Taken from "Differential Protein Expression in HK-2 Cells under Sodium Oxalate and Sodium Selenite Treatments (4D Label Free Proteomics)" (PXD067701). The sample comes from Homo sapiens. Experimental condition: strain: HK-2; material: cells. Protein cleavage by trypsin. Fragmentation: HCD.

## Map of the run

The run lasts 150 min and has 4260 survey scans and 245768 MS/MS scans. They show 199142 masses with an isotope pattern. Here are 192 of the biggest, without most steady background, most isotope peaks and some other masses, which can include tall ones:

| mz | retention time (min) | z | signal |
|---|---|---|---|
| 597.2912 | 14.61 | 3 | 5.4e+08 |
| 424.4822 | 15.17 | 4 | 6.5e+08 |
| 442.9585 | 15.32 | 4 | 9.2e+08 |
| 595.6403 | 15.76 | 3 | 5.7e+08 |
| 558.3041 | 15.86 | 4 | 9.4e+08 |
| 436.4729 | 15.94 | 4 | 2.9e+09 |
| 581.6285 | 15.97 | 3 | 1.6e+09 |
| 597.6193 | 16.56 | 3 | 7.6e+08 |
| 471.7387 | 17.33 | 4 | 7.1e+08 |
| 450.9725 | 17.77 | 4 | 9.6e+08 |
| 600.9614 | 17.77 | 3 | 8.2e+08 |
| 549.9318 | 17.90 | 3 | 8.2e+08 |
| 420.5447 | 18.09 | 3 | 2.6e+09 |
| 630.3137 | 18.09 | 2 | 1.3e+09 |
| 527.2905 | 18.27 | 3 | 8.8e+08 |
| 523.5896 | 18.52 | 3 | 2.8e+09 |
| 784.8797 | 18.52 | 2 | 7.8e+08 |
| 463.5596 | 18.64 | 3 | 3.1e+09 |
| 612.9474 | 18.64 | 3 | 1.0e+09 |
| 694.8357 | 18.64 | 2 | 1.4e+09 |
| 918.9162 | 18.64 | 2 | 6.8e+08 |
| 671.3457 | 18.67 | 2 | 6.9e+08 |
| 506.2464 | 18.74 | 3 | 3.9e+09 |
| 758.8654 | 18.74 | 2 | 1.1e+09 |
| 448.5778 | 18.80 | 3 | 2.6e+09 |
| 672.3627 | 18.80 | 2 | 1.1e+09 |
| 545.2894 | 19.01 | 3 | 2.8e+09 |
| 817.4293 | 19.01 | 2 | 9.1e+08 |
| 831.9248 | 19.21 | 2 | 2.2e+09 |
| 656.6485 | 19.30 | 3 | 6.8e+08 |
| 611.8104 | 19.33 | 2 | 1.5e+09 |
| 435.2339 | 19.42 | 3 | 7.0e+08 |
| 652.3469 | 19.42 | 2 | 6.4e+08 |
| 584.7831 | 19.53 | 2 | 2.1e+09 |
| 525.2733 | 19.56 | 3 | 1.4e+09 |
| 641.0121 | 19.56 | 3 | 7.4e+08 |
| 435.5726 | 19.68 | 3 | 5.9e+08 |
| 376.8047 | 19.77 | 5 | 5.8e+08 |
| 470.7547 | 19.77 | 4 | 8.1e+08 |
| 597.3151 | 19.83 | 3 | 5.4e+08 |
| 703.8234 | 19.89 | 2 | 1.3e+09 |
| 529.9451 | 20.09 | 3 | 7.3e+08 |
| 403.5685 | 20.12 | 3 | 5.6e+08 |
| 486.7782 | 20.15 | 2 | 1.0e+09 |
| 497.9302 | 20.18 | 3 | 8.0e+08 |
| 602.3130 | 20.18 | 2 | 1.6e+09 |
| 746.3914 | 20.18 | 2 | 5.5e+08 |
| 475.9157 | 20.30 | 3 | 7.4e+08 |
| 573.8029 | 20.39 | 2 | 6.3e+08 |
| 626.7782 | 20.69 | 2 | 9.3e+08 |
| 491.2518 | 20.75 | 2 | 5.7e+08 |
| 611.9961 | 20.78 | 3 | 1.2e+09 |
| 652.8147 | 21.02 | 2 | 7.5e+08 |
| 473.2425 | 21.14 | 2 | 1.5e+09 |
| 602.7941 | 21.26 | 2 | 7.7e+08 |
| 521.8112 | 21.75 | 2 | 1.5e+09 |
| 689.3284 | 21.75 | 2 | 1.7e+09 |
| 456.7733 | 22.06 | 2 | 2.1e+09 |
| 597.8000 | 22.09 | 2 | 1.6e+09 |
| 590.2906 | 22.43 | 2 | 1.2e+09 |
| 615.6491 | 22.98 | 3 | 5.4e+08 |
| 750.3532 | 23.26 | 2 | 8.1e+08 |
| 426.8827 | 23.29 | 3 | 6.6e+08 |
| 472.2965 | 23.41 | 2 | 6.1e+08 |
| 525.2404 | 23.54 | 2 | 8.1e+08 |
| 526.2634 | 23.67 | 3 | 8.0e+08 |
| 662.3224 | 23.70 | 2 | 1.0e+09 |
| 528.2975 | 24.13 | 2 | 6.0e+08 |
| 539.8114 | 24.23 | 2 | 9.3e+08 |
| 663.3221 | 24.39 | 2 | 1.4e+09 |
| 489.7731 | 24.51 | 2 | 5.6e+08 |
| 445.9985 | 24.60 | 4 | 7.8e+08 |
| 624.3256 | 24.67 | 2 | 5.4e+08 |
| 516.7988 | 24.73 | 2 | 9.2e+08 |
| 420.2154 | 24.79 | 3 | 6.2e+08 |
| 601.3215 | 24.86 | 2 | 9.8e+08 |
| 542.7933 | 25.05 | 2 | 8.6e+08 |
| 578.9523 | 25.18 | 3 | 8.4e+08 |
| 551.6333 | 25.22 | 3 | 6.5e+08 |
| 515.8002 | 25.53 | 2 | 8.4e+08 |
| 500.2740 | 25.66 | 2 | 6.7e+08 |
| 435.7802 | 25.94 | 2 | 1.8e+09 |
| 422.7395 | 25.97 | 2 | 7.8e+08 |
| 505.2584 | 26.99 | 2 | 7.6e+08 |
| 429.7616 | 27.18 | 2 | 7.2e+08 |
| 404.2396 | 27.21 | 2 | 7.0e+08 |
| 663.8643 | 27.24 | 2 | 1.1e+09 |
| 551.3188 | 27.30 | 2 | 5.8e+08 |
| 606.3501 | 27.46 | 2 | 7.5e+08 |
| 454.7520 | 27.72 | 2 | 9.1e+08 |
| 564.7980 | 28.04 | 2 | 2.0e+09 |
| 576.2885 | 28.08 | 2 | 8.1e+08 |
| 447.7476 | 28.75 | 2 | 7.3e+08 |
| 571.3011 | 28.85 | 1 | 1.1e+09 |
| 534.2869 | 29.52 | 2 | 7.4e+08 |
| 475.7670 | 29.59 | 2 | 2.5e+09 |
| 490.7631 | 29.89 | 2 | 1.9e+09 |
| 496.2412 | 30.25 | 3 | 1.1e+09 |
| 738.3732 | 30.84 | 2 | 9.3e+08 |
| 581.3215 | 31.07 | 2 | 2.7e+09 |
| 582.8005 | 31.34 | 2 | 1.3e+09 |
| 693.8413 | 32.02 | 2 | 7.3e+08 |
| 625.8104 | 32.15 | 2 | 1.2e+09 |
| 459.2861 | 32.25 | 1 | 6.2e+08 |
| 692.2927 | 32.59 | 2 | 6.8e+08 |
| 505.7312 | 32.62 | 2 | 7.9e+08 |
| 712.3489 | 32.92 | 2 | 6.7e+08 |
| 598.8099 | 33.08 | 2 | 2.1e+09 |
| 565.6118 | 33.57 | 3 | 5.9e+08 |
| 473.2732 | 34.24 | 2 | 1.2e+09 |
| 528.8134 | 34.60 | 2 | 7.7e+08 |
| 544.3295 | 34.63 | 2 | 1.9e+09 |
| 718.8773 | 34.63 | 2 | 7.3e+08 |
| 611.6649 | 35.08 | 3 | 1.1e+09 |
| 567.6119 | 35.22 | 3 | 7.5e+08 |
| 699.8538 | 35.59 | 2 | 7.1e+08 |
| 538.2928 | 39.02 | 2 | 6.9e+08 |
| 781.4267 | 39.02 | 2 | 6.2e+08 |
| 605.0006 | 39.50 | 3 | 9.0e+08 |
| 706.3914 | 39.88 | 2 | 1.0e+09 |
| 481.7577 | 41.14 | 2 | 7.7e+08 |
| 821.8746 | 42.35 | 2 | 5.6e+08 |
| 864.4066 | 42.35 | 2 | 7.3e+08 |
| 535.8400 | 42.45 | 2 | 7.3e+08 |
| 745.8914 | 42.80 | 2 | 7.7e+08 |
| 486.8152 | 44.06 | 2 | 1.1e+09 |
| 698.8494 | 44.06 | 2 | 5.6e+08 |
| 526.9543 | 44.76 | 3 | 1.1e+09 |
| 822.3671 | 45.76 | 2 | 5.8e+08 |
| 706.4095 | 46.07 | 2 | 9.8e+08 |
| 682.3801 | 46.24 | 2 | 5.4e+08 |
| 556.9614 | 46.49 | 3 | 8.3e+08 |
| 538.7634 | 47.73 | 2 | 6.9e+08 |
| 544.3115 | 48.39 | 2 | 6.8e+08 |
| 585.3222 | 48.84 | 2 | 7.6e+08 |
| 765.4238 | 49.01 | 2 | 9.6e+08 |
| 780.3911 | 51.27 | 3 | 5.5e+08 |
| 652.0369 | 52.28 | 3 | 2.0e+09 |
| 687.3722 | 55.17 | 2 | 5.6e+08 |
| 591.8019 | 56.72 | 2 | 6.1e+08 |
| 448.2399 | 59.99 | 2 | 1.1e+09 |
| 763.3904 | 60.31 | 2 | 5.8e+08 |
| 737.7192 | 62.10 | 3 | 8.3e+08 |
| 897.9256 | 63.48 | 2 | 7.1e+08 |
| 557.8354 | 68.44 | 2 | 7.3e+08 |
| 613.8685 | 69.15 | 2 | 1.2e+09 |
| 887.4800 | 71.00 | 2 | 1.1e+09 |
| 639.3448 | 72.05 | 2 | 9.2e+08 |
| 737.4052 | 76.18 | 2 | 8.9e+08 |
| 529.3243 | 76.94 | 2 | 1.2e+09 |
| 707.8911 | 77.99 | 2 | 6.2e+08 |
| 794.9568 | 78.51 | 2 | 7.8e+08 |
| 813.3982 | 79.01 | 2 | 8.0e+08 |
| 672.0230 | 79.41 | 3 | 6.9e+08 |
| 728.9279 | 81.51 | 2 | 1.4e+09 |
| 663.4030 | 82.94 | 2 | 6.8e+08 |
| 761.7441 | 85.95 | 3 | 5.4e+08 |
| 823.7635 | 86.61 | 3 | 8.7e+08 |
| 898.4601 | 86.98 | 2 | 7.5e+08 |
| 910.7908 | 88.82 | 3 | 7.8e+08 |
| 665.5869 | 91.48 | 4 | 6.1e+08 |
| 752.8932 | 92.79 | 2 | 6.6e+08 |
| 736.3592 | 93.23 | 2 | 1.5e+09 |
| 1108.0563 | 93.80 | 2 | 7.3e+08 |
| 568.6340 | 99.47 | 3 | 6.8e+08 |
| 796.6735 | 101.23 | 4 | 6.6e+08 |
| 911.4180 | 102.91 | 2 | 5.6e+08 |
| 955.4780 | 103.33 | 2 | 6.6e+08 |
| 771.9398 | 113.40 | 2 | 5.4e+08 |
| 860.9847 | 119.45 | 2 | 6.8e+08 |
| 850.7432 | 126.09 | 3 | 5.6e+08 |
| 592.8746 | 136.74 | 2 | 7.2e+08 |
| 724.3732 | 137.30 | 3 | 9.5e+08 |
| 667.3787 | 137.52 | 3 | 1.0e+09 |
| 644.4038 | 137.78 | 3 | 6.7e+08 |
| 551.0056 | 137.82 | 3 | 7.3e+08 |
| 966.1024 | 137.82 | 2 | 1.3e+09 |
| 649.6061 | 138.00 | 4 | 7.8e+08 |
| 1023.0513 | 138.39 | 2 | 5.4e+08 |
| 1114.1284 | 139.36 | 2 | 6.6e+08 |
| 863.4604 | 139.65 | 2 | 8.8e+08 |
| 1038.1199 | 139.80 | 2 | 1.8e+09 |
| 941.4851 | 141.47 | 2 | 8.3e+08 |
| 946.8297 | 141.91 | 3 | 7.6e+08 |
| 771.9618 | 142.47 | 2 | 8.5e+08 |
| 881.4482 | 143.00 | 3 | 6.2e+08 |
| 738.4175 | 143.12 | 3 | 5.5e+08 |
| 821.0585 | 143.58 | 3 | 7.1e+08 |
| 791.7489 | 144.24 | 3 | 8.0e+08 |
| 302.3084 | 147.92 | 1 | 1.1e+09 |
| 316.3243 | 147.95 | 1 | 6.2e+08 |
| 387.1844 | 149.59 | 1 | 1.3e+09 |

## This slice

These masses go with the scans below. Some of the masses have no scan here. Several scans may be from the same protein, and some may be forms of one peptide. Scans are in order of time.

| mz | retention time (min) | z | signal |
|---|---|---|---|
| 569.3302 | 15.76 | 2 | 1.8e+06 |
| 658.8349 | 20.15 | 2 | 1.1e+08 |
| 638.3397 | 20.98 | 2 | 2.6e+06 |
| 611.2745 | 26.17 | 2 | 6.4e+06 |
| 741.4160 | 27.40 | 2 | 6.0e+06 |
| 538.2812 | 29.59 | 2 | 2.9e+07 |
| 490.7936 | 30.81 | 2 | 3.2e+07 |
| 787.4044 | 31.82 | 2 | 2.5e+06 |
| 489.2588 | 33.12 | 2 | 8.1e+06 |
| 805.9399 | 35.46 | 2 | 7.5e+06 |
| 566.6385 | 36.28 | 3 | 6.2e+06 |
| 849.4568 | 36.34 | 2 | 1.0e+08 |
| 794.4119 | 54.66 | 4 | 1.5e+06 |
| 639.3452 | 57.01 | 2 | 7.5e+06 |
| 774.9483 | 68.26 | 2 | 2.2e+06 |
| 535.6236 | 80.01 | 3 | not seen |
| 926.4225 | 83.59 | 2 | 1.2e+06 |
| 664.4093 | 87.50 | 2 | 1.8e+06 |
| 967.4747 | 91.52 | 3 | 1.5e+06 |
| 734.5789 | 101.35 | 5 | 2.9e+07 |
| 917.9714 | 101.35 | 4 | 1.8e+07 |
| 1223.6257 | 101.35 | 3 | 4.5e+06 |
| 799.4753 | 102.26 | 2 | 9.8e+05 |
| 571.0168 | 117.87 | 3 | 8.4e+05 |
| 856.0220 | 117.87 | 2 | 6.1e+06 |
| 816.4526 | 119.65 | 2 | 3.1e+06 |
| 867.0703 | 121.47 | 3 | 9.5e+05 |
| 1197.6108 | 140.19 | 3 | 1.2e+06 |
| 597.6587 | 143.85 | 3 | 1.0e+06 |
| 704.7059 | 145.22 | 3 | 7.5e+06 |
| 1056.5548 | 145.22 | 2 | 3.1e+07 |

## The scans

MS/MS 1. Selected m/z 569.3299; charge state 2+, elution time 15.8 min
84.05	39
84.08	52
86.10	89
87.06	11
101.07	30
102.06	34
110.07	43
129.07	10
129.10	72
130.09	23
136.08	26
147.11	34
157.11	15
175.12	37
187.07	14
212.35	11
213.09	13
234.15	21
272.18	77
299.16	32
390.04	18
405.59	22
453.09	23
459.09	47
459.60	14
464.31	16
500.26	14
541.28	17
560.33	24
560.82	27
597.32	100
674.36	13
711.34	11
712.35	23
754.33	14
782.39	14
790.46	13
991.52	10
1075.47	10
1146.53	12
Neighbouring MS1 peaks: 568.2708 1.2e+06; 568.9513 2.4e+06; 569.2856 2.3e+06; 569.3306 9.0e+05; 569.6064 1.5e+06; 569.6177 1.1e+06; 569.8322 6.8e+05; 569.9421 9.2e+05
Candidate: RPPLPAGTNSK
Probability correct: 0.80
Source protein: Lamina-associated polypeptide 2, isoform alpha (TMPO, P42166), if the peptide is right
Ion assignments: 84.08 imm. K-NH3, 86.10 imm. L/I, 87.06 imm. N, 129.10 y_1-H2O, 130.09 y_1-NH3, 147.11 y_1, 234.15 y_2, 272.18 b_5-H2O^2, 464.31 b_4, 560.33 precursor-H2O^2, 560.82 precursor-NH3^2, 674.36 y_7, 790.46 b_8, 991.52 b_10

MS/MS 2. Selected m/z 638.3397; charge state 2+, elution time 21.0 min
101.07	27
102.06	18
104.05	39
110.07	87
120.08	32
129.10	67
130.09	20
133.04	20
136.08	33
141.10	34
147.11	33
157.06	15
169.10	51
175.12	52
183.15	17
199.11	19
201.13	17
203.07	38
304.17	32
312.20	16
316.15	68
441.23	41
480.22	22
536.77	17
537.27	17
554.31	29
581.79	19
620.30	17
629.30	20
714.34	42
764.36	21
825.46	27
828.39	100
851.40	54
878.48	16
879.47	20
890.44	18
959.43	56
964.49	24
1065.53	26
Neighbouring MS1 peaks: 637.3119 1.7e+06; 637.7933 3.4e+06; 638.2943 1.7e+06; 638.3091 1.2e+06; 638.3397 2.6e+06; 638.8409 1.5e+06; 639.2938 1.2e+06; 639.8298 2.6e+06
Candidate: LPTISSSAENTR
Probability correct: 0.99
Source protein: Lamina-associated polypeptide 2, isoform alpha (TMPO, P42166)
Ion assignments: 102.06 imm. E, 175.12 y_1, 183.15 a_2, 312.20 b_3, 581.79 y_11^2, 764.36 y_7, 851.40 y_8, 964.49 y_9, 1065.53 y_10

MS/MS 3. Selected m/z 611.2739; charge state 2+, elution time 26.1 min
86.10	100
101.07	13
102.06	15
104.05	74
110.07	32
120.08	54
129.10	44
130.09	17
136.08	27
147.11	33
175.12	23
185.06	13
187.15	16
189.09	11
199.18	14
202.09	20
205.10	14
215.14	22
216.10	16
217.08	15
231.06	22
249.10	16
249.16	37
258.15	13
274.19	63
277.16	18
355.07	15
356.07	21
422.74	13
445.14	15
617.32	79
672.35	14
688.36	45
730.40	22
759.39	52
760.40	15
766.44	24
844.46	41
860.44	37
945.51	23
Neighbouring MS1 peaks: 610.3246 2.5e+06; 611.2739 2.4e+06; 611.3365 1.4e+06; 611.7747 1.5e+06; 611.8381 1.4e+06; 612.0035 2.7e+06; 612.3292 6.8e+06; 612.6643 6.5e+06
Candidate: DDMTAAPMDVR
Probability correct: 0.99
Source protein: Replication protein A 32 kDa subunit (RPA2, P15927)
Ion assignments: 104.05 imm. M, 175.12 y_1, 231.06 b_2, 274.19 y_2, 445.14 b_4-H2O, 617.32 y_5, 688.36 y_6, 759.39 y_7, 860.44 y_8

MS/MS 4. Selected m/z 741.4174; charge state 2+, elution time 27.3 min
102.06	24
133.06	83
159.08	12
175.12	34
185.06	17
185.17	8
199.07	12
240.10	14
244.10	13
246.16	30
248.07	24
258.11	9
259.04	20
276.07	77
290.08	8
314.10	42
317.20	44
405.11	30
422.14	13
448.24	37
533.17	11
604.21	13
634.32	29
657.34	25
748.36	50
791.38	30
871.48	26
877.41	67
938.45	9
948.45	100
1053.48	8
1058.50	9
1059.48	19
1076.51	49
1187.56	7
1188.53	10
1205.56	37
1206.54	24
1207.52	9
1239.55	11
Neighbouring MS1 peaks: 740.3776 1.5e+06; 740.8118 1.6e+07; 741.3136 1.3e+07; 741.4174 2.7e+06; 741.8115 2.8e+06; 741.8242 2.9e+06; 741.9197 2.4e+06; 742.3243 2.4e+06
Candidate: LVANNVTLPAGEQR
Probability correct: 0.40
Source protein: Lamina-associated polypeptide 2, isoform alpha (TMPO, P42166), if the peptide is right
Ion assignments: 102.06 imm. E, 175.12 y_1, 185.17 a_2, 657.34 y_6, 871.48 y_8

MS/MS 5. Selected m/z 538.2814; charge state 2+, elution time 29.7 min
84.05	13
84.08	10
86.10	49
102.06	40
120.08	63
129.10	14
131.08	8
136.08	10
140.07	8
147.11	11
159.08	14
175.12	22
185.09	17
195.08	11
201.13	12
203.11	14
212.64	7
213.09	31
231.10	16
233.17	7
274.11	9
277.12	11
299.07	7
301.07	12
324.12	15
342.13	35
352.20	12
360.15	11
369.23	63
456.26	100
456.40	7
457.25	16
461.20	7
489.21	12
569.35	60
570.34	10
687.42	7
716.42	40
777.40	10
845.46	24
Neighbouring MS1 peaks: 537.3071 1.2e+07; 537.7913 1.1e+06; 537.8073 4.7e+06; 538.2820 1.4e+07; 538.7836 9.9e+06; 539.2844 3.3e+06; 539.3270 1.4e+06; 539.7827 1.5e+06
Candidate: ETEFLSPPR
Probability correct: 0.99
Source protein: Lamina-associated polypeptide 2, isoform alpha (TMPO, P42166)
Ion assignments: 84.05 imm. E-H2O, 86.10 imm. L/I, 102.06 a_1, 120.08 imm. F, 175.12 y_1, 201.13 int. LS, 203.11 a_2, 213.09 b_2-H2O, 231.10 b_2, 277.12 int. EF, 342.13 b_3-H2O, 352.20 y_3-NH3, 360.15 b_3, 369.23 y_3, 456.26 y_4, 489.21 b_4-H2O, 569.35 y_5, 716.42 y_6, 845.46 y_7

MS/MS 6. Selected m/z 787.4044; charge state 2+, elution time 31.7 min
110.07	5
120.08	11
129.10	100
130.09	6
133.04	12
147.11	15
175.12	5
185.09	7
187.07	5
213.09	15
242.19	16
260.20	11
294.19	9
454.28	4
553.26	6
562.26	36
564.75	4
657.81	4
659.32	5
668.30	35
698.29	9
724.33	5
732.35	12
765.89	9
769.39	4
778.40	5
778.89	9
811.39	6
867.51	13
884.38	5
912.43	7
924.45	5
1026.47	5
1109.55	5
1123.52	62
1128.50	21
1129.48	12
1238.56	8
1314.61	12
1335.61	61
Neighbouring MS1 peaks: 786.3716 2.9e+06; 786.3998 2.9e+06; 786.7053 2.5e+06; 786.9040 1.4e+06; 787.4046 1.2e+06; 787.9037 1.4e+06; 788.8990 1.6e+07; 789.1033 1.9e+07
Candidate: C(cam)PRPEGLNFQDLK
Probability correct: 0.80
Source protein: Replication protein A 32 kDa subunit (RPA2, P15927), if the peptide is right
Ion assignments: 120.08 imm. F, 129.10 y_1-H2O, 130.09 y_1-NH3, 133.04 a_1, 147.11 y_1, 242.19 y_2-H2O, 260.20 y_2, 657.81 b_11^2, 778.40 precursor-H2O^2, 778.89 precursor-NH3^2, 924.45 b_8, 1314.61 b_11

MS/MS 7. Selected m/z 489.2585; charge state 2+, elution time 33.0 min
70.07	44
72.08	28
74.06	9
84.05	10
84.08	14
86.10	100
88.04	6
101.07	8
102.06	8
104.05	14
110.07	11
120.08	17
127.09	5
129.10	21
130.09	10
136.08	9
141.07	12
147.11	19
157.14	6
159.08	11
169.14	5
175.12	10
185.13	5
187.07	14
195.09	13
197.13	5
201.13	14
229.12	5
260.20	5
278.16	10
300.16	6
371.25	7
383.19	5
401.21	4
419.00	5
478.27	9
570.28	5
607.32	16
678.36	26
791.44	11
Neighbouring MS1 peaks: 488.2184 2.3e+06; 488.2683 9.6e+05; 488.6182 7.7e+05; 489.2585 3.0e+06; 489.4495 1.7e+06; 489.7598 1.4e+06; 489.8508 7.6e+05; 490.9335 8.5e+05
Candidate: ADLAESIMK
Probability correct: 0.99
Source protein: L-lactate dehydrogenase A chain (LDHA, P00338)
Ion assignments: 84.05 imm. E-H2O, 84.08 imm. K-NH3, 86.10 imm. L/I, 88.04 imm. D, 102.06 imm. E, 104.05 imm. M, 129.10 y_1-H2O, 130.09 y_1-NH3, 147.11 y_1, 157.14 int. LA-CO, 159.08 a_2, 185.13 int. LA, 187.07 b_2, 201.13 int. SI, 229.12 int. DL, 278.16 y_2, 300.16 b_3, 401.21 int. LAES, 478.27 y_4, 607.32 y_5, 678.36 y_6, 791.44 y_7

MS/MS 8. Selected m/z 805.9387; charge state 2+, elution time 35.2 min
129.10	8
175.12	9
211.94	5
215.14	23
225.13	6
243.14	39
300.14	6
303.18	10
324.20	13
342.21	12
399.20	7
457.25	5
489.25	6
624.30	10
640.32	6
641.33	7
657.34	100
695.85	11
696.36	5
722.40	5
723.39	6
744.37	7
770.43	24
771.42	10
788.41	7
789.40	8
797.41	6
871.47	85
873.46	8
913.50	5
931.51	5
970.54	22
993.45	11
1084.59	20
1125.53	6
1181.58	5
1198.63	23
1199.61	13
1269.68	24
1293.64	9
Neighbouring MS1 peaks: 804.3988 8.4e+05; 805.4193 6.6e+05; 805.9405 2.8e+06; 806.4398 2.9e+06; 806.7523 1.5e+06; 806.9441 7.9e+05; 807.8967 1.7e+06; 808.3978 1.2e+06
Candidate: ELVANNVTLPAGEQR
Probability correct: 0.99
Source protein: Lamina-associated polypeptide 2, isoform alpha (TMPO, P42166)
Ion assignments: 175.12 y_1, 215.14 a_2, 225.13 b_2-H2O, 243.14 b_2, 303.18 y_2, 324.20 b_3-H2O, 342.21 b_3, 399.20 int. VANN, 489.25 y_4, 624.30 b_6-NH3, 640.32 y_6-NH3, 641.33 b_6, 657.34 y_6, 722.40 b_7-H2O, 770.43 y_7, 871.47 y_8, 970.54 y_9, 1084.59 y_10, 1198.63 y_11, 1269.68 y_12

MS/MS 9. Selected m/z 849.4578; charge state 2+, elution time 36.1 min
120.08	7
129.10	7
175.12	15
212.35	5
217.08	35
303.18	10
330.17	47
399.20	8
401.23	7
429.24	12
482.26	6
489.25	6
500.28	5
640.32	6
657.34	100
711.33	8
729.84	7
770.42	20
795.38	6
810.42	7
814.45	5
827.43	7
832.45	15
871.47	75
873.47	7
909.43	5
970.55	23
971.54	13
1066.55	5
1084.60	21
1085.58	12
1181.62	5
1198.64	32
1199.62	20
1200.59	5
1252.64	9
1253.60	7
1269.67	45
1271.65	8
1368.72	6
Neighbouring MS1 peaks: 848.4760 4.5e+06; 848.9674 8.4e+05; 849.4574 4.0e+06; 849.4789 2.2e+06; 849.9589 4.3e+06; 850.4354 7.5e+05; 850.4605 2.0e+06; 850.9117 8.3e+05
Against scan 8, the neutral mass is about 87.04 Da heavier. Shared peaks include scan 8's y_2, y_4, y_6, y_7, y_8, y_9, y_11 and y_12. Moved by the same mass: scan 8's b_2 to 330.17 (b_3 here), b_3 to 429.24 (b_4 here).
Candidate: SELVANNVTLPAGEQR
Probability correct: 0.99
Source protein: Lamina-associated polypeptide 2, isoform alpha (TMPO, P42166)
Ion assignments: 175.12 y_1, 217.08 b_2, 303.18 y_2, 330.17 b_3, 399.20 int. VANN, 429.24 b_4, 489.25 y_4, 500.28 b_5, 657.34 y_6, 711.33 b_7-NH3, 770.42 y_7, 827.43 b_8, 871.47 y_8, 970.55 y_9, 1198.64 y_11, 1252.64 y_12-NH3, 1269.67 y_12

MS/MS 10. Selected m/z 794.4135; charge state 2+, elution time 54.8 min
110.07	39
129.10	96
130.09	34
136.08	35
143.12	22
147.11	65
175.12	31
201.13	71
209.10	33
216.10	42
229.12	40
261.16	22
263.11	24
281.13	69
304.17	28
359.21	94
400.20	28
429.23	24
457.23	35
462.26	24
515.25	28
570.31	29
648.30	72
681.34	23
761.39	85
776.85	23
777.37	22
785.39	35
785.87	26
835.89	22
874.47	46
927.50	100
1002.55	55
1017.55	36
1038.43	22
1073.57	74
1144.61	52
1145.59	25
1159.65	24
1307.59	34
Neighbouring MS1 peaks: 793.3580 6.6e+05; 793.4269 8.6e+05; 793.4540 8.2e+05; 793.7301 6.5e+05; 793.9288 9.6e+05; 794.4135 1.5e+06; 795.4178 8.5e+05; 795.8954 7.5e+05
Candidate: DISQAAQILSSDPSR
Probability correct: 0.99
Source protein: Lamina-associated polypeptide 2, isoform alpha (TMPO, P42166)
Ion assignments: 175.12 y_1, 201.13 a_2, 229.12 b_2, 359.21 y_3, 429.23 y_8-NH3^2, 515.25 b_5, 648.30 y_6, 761.39 y_7, 874.47 y_8, 1073.57 y_10, 1144.61 y_11

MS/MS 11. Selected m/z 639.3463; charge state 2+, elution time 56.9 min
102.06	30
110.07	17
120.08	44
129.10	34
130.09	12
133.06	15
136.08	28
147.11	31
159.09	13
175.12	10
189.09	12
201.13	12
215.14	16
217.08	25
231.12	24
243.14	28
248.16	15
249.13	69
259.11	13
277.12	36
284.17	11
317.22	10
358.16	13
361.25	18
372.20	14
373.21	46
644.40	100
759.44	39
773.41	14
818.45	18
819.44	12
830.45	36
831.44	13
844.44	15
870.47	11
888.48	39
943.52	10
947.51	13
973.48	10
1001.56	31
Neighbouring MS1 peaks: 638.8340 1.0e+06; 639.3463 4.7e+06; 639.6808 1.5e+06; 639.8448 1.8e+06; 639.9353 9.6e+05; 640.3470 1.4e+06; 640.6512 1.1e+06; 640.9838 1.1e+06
Candidate: EFLEDPSVLTK
Probability correct: 0.99
Source protein: Lamina-associated polypeptide 2, isoform alpha (TMPO, P42166)
Ion assignments: 102.06 a_1, 120.08 imm. F, 129.10 y_1-H2O, 130.09 y_1-NH3, 147.11 y_1, 215.14 int. LT, 243.14 int. LE, 248.16 y_2, 249.13 a_2, 259.11 b_2-H2O, 277.12 b_2, 284.17 int. PSV, 361.25 y_3, 372.20 b_3-H2O, 644.40 y_6, 759.44 y_7, 870.47 y_8-H2O, 888.48 y_8, 1001.56 y_9

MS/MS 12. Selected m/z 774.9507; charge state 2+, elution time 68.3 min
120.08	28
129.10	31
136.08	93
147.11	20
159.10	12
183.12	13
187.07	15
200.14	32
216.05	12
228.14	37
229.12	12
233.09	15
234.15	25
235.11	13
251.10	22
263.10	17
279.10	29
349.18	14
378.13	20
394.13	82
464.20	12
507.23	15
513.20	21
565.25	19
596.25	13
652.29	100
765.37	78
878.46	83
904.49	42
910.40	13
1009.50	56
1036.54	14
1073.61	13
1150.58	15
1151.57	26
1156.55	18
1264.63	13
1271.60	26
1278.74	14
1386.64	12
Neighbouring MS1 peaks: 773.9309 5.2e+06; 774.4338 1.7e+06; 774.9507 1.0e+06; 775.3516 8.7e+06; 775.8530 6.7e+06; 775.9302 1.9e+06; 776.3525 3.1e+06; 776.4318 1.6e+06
Candidate: no peptide assigned

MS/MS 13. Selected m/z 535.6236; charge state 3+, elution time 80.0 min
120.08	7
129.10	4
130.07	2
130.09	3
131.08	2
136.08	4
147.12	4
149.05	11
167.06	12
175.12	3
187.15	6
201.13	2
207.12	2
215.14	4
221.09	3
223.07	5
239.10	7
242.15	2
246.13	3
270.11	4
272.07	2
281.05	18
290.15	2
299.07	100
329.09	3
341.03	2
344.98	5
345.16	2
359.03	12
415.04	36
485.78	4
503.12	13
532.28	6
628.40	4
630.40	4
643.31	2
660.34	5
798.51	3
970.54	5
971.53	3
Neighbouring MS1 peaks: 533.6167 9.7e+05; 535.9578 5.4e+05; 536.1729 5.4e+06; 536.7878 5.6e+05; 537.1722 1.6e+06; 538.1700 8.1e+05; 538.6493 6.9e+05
Candidate: unidentified

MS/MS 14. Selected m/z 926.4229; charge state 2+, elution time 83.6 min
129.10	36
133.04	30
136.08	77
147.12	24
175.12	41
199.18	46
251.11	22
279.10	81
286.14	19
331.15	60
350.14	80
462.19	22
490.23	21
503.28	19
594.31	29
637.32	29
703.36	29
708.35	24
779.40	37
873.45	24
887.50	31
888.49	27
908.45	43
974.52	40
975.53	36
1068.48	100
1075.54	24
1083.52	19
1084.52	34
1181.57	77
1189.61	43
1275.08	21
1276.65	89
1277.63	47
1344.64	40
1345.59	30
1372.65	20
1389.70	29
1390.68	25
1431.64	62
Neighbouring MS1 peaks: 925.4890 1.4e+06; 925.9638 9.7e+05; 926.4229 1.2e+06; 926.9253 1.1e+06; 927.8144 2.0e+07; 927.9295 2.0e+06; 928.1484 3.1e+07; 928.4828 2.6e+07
Candidate: YDAASYIC(cam)EAAFDEVK
Probability correct: 0.99
Source protein: Lamina-associated polypeptide 2, isoform alpha (TMPO, P42166)
Ion assignments: 129.10 y_1-H2O, 133.04 imm. C(cam), 136.08 imm. Y, 147.12 y_1, 251.11 a_2, 279.10 b_2, 350.14 b_3, 637.32 y_5, 708.35 y_6, 779.40 y_7, 908.45 y_8, 1068.48 y_9, 1181.57 y_10, 1344.64 y_11, 1431.64 y_12

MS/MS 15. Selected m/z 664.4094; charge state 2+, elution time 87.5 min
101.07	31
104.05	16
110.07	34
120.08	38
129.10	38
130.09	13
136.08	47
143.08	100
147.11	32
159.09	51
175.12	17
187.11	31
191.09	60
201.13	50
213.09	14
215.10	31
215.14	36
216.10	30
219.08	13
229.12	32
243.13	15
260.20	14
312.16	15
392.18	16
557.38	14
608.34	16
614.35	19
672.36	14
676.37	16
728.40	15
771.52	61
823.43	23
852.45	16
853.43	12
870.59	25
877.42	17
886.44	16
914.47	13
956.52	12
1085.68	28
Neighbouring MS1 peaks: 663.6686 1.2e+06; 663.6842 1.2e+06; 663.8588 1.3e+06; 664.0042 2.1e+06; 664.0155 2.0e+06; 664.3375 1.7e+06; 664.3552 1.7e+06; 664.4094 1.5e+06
Candidate: EISQVTIVGIIR
Probability correct: 0.80
Source protein: Replication protein A 32 kDa subunit (RPA2, P15927), if the peptide is right
Ion assignments: 101.07 imm. Q, 175.12 y_1, 215.14 a_2, 243.13 b_2, 312.16 b_3-H2O, 557.38 y_5, 771.52 y_7, 870.59 y_8, 1085.68 y_10

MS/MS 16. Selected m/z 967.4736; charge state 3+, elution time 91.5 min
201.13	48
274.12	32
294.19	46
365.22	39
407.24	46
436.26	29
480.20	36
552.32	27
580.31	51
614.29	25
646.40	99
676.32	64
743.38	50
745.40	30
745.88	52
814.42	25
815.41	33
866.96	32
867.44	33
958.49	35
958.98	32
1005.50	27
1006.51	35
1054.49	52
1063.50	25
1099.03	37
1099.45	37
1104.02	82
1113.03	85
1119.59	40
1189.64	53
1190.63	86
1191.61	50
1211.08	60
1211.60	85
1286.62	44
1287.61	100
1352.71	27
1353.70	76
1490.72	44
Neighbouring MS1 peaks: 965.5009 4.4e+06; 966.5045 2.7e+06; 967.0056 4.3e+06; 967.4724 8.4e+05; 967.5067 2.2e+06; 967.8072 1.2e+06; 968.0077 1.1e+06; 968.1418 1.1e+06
Candidate: LGVHPLSC(cam)HGWVLGEHGDSSVPVWSGM
Probability correct: 0.60
Source protein: L-lactate dehydrogenase A chain (LDHA, P00338), if the peptide is right
Ion assignments: 407.24 b_4, 480.20 y_4, 676.32 y_6, 1054.49 b_20-H2O^2, 1063.50 b_20^2, 1104.02 b_21-H2O^2, 1113.03 b_21^2, 1211.08 b_23^2

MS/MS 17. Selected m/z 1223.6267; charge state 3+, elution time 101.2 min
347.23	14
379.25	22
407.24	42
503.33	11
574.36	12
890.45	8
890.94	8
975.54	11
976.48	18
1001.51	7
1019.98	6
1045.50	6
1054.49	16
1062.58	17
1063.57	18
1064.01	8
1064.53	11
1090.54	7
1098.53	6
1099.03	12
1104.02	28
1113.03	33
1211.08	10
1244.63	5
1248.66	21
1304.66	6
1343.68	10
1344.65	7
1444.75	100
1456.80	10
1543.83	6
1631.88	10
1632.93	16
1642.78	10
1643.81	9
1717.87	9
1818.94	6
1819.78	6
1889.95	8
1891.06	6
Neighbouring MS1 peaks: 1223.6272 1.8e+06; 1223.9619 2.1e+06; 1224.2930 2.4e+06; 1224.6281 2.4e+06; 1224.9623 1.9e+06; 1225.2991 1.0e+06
Candidate: LGVHPLSC(cam)HGWVLGEHGDSSVPVWSGMNVAGVSLK
Probability correct: 0.90
Source protein: L-lactate dehydrogenase A chain (LDHA, P00338)
Ion assignments: 347.23 y_3, 379.25 a_4, 407.24 b_4, 503.33 y_5, 574.36 y_6, 890.45 b_16^2, 975.54 y_10, 976.48 b_18^2, 1001.51 b_9, 1019.98 b_19^2, 1054.49 b_20-H2O^2, 1062.58 y_11, 1098.53 y_22-NH3^2, 1099.03 y_22-NH3^2 iso1, 1104.02 b_21-H2O^2, 1113.03 b_21^2, 1211.08 b_23^2, 1244.63 b_11, 1248.66 y_12, 1343.68 b_12, 1444.75 y_14, 1543.83 y_15, 1642.78 b_15, 1717.87 y_17, 1818.94 b_17-H2O, 1889.95 y_19

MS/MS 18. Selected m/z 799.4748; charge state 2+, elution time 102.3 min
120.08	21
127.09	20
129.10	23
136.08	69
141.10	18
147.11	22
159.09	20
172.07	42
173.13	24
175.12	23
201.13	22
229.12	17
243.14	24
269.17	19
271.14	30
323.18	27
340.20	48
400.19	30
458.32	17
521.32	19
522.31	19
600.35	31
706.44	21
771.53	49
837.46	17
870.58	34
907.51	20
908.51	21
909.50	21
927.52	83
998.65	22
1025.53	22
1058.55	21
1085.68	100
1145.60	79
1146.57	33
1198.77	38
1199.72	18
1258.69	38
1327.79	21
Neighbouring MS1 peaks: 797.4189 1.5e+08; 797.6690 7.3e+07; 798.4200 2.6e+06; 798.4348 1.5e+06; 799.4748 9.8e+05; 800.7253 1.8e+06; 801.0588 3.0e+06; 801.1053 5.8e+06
Candidate: GNVEISQVTIVGIIR
Probability correct: 0.99
Source protein: Replication protein A 32 kDa subunit (RPA2, P15927)
Ion assignments: 172.07 b_2, 175.12 y_1, 271.14 b_3, 400.19 b_4, 771.53 y_7, 870.58 y_8, 998.65 y_9, 1085.68 y_10, 1198.77 y_11, 1327.79 y_12

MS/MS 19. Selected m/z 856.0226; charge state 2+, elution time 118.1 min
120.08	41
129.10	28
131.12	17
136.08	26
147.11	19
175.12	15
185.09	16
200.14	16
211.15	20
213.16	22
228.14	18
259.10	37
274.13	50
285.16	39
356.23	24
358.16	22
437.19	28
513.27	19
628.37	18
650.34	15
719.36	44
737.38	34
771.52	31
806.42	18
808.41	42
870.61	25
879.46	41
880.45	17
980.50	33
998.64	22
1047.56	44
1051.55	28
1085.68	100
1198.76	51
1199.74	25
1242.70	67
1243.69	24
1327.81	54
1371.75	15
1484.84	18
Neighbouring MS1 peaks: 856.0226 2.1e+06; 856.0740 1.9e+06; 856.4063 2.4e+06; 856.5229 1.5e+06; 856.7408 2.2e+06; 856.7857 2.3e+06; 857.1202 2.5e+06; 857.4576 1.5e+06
Relative to scan 18, this peptide measures about 113.10 Da heavier. Shared peaks include scan 18's y_1, y_7, y_9, y_10, y_11 and y_12. Shifted by that mass: scan 18's b_4 to 513.27 (b_5 here).
Candidate: IGNVEISQVTIVGIIR
Probability correct: 0.90
Source protein: Replication protein A 32 kDa subunit (RPA2, P15927)
Ion assignments: 175.12 y_1, 285.16 b_3, 513.27 b_5, 771.52 y_7, 998.64 y_9, 1085.68 y_10, 1198.76 y_11, 1327.81 y_12
Further peaks fit a co-eluting peptide: LC(cam)YVALDFEQEM(ox)ATAASSSSLEK (3+), giving 147.11 y_1, 274.13 b_2, 437.19 b_3, 650.34 y_6, 737.38 y_7, 808.41 y_8, 879.46 y_9, 980.50 y_10

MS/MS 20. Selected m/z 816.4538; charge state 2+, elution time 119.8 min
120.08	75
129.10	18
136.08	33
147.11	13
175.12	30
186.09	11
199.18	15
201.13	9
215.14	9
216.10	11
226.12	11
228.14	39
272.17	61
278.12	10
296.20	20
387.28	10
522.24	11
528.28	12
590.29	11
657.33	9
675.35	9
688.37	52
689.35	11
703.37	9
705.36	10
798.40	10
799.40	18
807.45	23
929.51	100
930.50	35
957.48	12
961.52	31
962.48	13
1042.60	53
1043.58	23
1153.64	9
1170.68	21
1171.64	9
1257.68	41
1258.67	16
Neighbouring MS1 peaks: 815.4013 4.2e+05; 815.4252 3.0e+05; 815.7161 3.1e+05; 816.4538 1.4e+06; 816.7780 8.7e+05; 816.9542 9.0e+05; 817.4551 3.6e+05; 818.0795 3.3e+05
Candidate: GGLFSQILQGEDIVR
Probability correct: 0.99
Source protein: Apoptosis inhibitor 5 (API5, Q9BZZ5)
Ion assignments: 120.08 imm. F, 175.12 y_1, 186.09 int. QG, 216.10 int. SQ, 228.14 b_3, 387.28 y_3, 590.29 b_6, 688.37 y_6, 703.37 b_7, 798.40 y_7-H2O, 799.40 y_7-NH3, 807.45 precursor-H2O^2, 929.51 y_8, 1042.60 y_9, 1153.64 y_10-NH3, 1170.68 y_10, 1257.68 y_11

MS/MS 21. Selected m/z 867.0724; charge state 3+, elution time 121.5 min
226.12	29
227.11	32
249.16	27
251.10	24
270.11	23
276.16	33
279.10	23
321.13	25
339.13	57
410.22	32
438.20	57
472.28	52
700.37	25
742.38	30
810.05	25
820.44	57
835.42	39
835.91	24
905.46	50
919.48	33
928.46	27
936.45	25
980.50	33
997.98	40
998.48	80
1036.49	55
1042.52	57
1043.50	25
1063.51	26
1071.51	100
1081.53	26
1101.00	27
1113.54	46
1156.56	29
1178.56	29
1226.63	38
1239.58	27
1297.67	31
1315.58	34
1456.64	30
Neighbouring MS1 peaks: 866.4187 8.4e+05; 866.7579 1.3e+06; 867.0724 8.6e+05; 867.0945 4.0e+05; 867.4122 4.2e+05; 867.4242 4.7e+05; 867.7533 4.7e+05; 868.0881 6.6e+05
Candidate: DGPEETDWWWAALHGQEGYVPR
Probability correct: 0.90
Source protein: RelA-associated inhibitor (PPP1R13L, Q8WUF5)
Ion assignments: 270.11 b_3, 742.38 y_13^2, 835.42 y_14^2, 905.46 y_8, 928.46 y_15^2, 1036.49 y_17^2, 1042.52 y_9, 1101.00 y_18^2, 1226.63 y_11, 1297.67 y_12

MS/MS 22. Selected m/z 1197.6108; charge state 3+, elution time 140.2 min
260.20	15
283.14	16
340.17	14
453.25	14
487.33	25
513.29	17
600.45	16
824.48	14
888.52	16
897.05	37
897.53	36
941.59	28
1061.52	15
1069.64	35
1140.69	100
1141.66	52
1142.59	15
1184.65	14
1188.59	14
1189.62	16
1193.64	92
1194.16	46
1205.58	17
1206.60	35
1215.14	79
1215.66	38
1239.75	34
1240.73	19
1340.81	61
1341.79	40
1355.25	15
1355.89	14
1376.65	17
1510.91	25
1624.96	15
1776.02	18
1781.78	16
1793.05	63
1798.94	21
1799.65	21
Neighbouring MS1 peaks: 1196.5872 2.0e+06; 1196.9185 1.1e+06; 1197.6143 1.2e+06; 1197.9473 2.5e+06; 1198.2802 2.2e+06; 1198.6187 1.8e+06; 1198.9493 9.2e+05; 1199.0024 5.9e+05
Candidate: ISNPGMSEAGNFGGNSFMPANGLTVAQNQVLNLIK
Probability correct: 0.90
Source protein: Replication protein A 32 kDa subunit (RPA2, P15927)
Ion assignments: 260.20 y_2, 283.14 int. PAN, 340.17 int. PANG, 453.25 int. PANGL, 487.33 y_4, 888.52 y_17-NH3^2, 941.59 y_8, 1069.64 y_9, 1140.69 y_10, 1184.65 y_23-H2O^2, 1193.64 y_23^2, 1239.75 y_11, 1340.81 y_12, 1510.91 y_14, 1624.96 y_15, 1776.02 y_17-NH3, 1793.05 y_17

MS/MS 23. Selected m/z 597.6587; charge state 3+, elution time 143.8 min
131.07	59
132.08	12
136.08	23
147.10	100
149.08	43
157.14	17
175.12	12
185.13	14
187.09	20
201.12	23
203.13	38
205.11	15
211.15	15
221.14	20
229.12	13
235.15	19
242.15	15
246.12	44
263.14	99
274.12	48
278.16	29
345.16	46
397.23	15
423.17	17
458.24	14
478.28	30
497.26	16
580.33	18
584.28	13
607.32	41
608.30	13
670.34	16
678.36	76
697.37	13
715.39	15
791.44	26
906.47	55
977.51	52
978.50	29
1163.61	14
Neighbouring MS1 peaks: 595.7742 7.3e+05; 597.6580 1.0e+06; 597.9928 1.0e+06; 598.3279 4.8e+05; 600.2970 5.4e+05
Compared with scan 7, the neutral mass is about 813.45 Da heavier. Recurring here: scan 7's y_2, y_4, y_5, y_6 and y_7.
Candidate: SWAIGLSVADLAESIMK
Probability correct: 0.99
Source protein: L-lactate dehydrogenase A chain (LDHA, P00338)
Ion assignments: 201.12 int. LS, 229.12 int. DL, 242.15 int. AIG, 246.12 a_2, 274.12 b_2, 278.16 y_2, 345.16 b_3, 458.24 b_4, 478.28 y_4, 497.26 b_5-H2O, 607.32 y_5, 678.36 y_6, 697.37 b_7-H2O, 715.39 b_7, 791.44 y_7, 906.47 y_8, 977.51 y_9, 1163.61 y_11

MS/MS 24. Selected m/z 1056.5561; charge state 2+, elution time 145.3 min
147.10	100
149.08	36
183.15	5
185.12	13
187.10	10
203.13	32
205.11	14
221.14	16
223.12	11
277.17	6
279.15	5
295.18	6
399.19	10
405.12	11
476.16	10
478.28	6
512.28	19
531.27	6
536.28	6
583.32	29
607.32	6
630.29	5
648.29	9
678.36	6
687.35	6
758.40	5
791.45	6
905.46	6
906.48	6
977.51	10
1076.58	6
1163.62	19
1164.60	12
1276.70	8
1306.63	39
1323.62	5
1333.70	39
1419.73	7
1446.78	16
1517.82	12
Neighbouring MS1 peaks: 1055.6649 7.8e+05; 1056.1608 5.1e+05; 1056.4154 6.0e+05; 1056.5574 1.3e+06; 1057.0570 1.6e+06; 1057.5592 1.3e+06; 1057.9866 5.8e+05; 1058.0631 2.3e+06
Against scan 23, the neutral mass is about 321.14 Da heavier. Recurring here: scan 23's y_4, y_5, y_6, y_7, y_8, y_9 and y_11.
Candidate: GYTSWAIGLSVADLAESIMK
Probability correct: 0.99
Source protein: L-lactate dehydrogenase A chain (LDHA, P00338)
Ion assignments: 478.28 y_4, 607.32 y_5, 648.29 b_6-H2O, 678.36 y_6, 791.45 y_7, 906.48 y_8, 977.51 y_9, 1076.58 y_10, 1163.62 y_11, 1276.70 y_12, 1333.70 y_13, 1446.78 y_14, 1517.82 y_15

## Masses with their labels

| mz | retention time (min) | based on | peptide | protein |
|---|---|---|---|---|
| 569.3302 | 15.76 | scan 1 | RPPLPAGTNSK (uncertain) | TMPO, if the peptide is right |
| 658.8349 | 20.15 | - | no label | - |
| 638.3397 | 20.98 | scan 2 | LPTISSSAENTR | TMPO |
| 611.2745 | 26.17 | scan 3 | DDMTAAPMDVR | RPA2 |
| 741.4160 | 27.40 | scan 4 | LVANNVTLPAGEQR (only a guess) | TMPO, if the peptide is right |
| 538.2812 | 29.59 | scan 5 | ETEFLSPPR | TMPO |
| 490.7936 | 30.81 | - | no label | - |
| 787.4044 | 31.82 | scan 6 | C(cam)PRPEGLNFQDLK (uncertain) | RPA2, if the peptide is right |
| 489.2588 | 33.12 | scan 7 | ADLAESIMK | LDHA |
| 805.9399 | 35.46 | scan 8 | ELVANNVTLPAGEQR | TMPO |
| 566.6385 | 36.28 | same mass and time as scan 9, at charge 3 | SELVANNVTLPAGEQR | TMPO |
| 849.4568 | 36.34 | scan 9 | SELVANNVTLPAGEQR | TMPO |
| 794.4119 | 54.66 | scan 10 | DISQAAQILSSDPSR | TMPO |
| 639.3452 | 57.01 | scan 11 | EFLEDPSVLTK | TMPO |
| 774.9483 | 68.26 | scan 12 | no label | - |
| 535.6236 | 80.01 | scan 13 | no label | - |
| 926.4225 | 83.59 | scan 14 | YDAASYIC(cam)EAAFDEVK | TMPO |
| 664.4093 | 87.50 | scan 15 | EISQVTIVGIIR (uncertain) | RPA2, if the peptide is right |
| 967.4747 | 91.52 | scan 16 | LGVHPLSC(cam)HGWVLGEHGDSSVPVWSGM (uncertain) | LDHA, if the peptide is right |
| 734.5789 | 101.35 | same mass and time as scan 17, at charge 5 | LGVHPLSC(cam)HGWVLGEHGDSSVPVWSGMNVAGVSLK | LDHA |
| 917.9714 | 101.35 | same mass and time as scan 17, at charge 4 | LGVHPLSC(cam)HGWVLGEHGDSSVPVWSGMNVAGVSLK | LDHA |
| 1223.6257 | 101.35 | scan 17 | LGVHPLSC(cam)HGWVLGEHGDSSVPVWSGMNVAGVSLK | LDHA |
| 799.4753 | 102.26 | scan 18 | GNVEISQVTIVGIIR | RPA2 |
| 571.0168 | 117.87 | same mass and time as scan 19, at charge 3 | IGNVEISQVTIVGIIR | RPA2 |
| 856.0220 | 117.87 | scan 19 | IGNVEISQVTIVGIIR | RPA2 |
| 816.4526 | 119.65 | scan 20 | GGLFSQILQGEDIVR | API5 |
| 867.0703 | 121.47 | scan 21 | DGPEETDWWWAALHGQEGYVPR | PPP1R13L |
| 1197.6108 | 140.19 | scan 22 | ISNPGMSEAGNFGGNSFMPANGLTVAQNQVLNLIK | RPA2 |
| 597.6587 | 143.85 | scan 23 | SWAIGLSVADLAESIMK | LDHA |
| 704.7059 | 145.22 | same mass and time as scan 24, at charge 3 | GYTSWAIGLSVADLAESIMK | LDHA |
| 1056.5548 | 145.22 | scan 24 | GYTSWAIGLSVADLAESIMK | LDHA |

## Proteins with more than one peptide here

- Scans 2, 5, 8, 9, 10, 11 and 14: 7 peptides of Lamina-associated polypeptide 2, isoform alpha (TMPO, P42166). These scans cover residues 3-13, 18-33, 162-173, 419-427, 596-610 and 622-637 of its 694 residues. Scans 1 and 4 may belong here too.
- Scans 3, 18, 19 and 22: 4 peptides of Replication protein A 32 kDa subunit (RPA2, P15927). These scans cover residues 66-81, 95-105 and 183-217 of its 270 residues. Scans 6 and 15 may belong here too.
- Scans 7, 17, 23 and 24: 4 peptides of L-lactate dehydrogenase A chain (LDHA, P00338). These scans cover residues 178-212 and 246-265 of its 332 residues. Scan 16 may belong here too.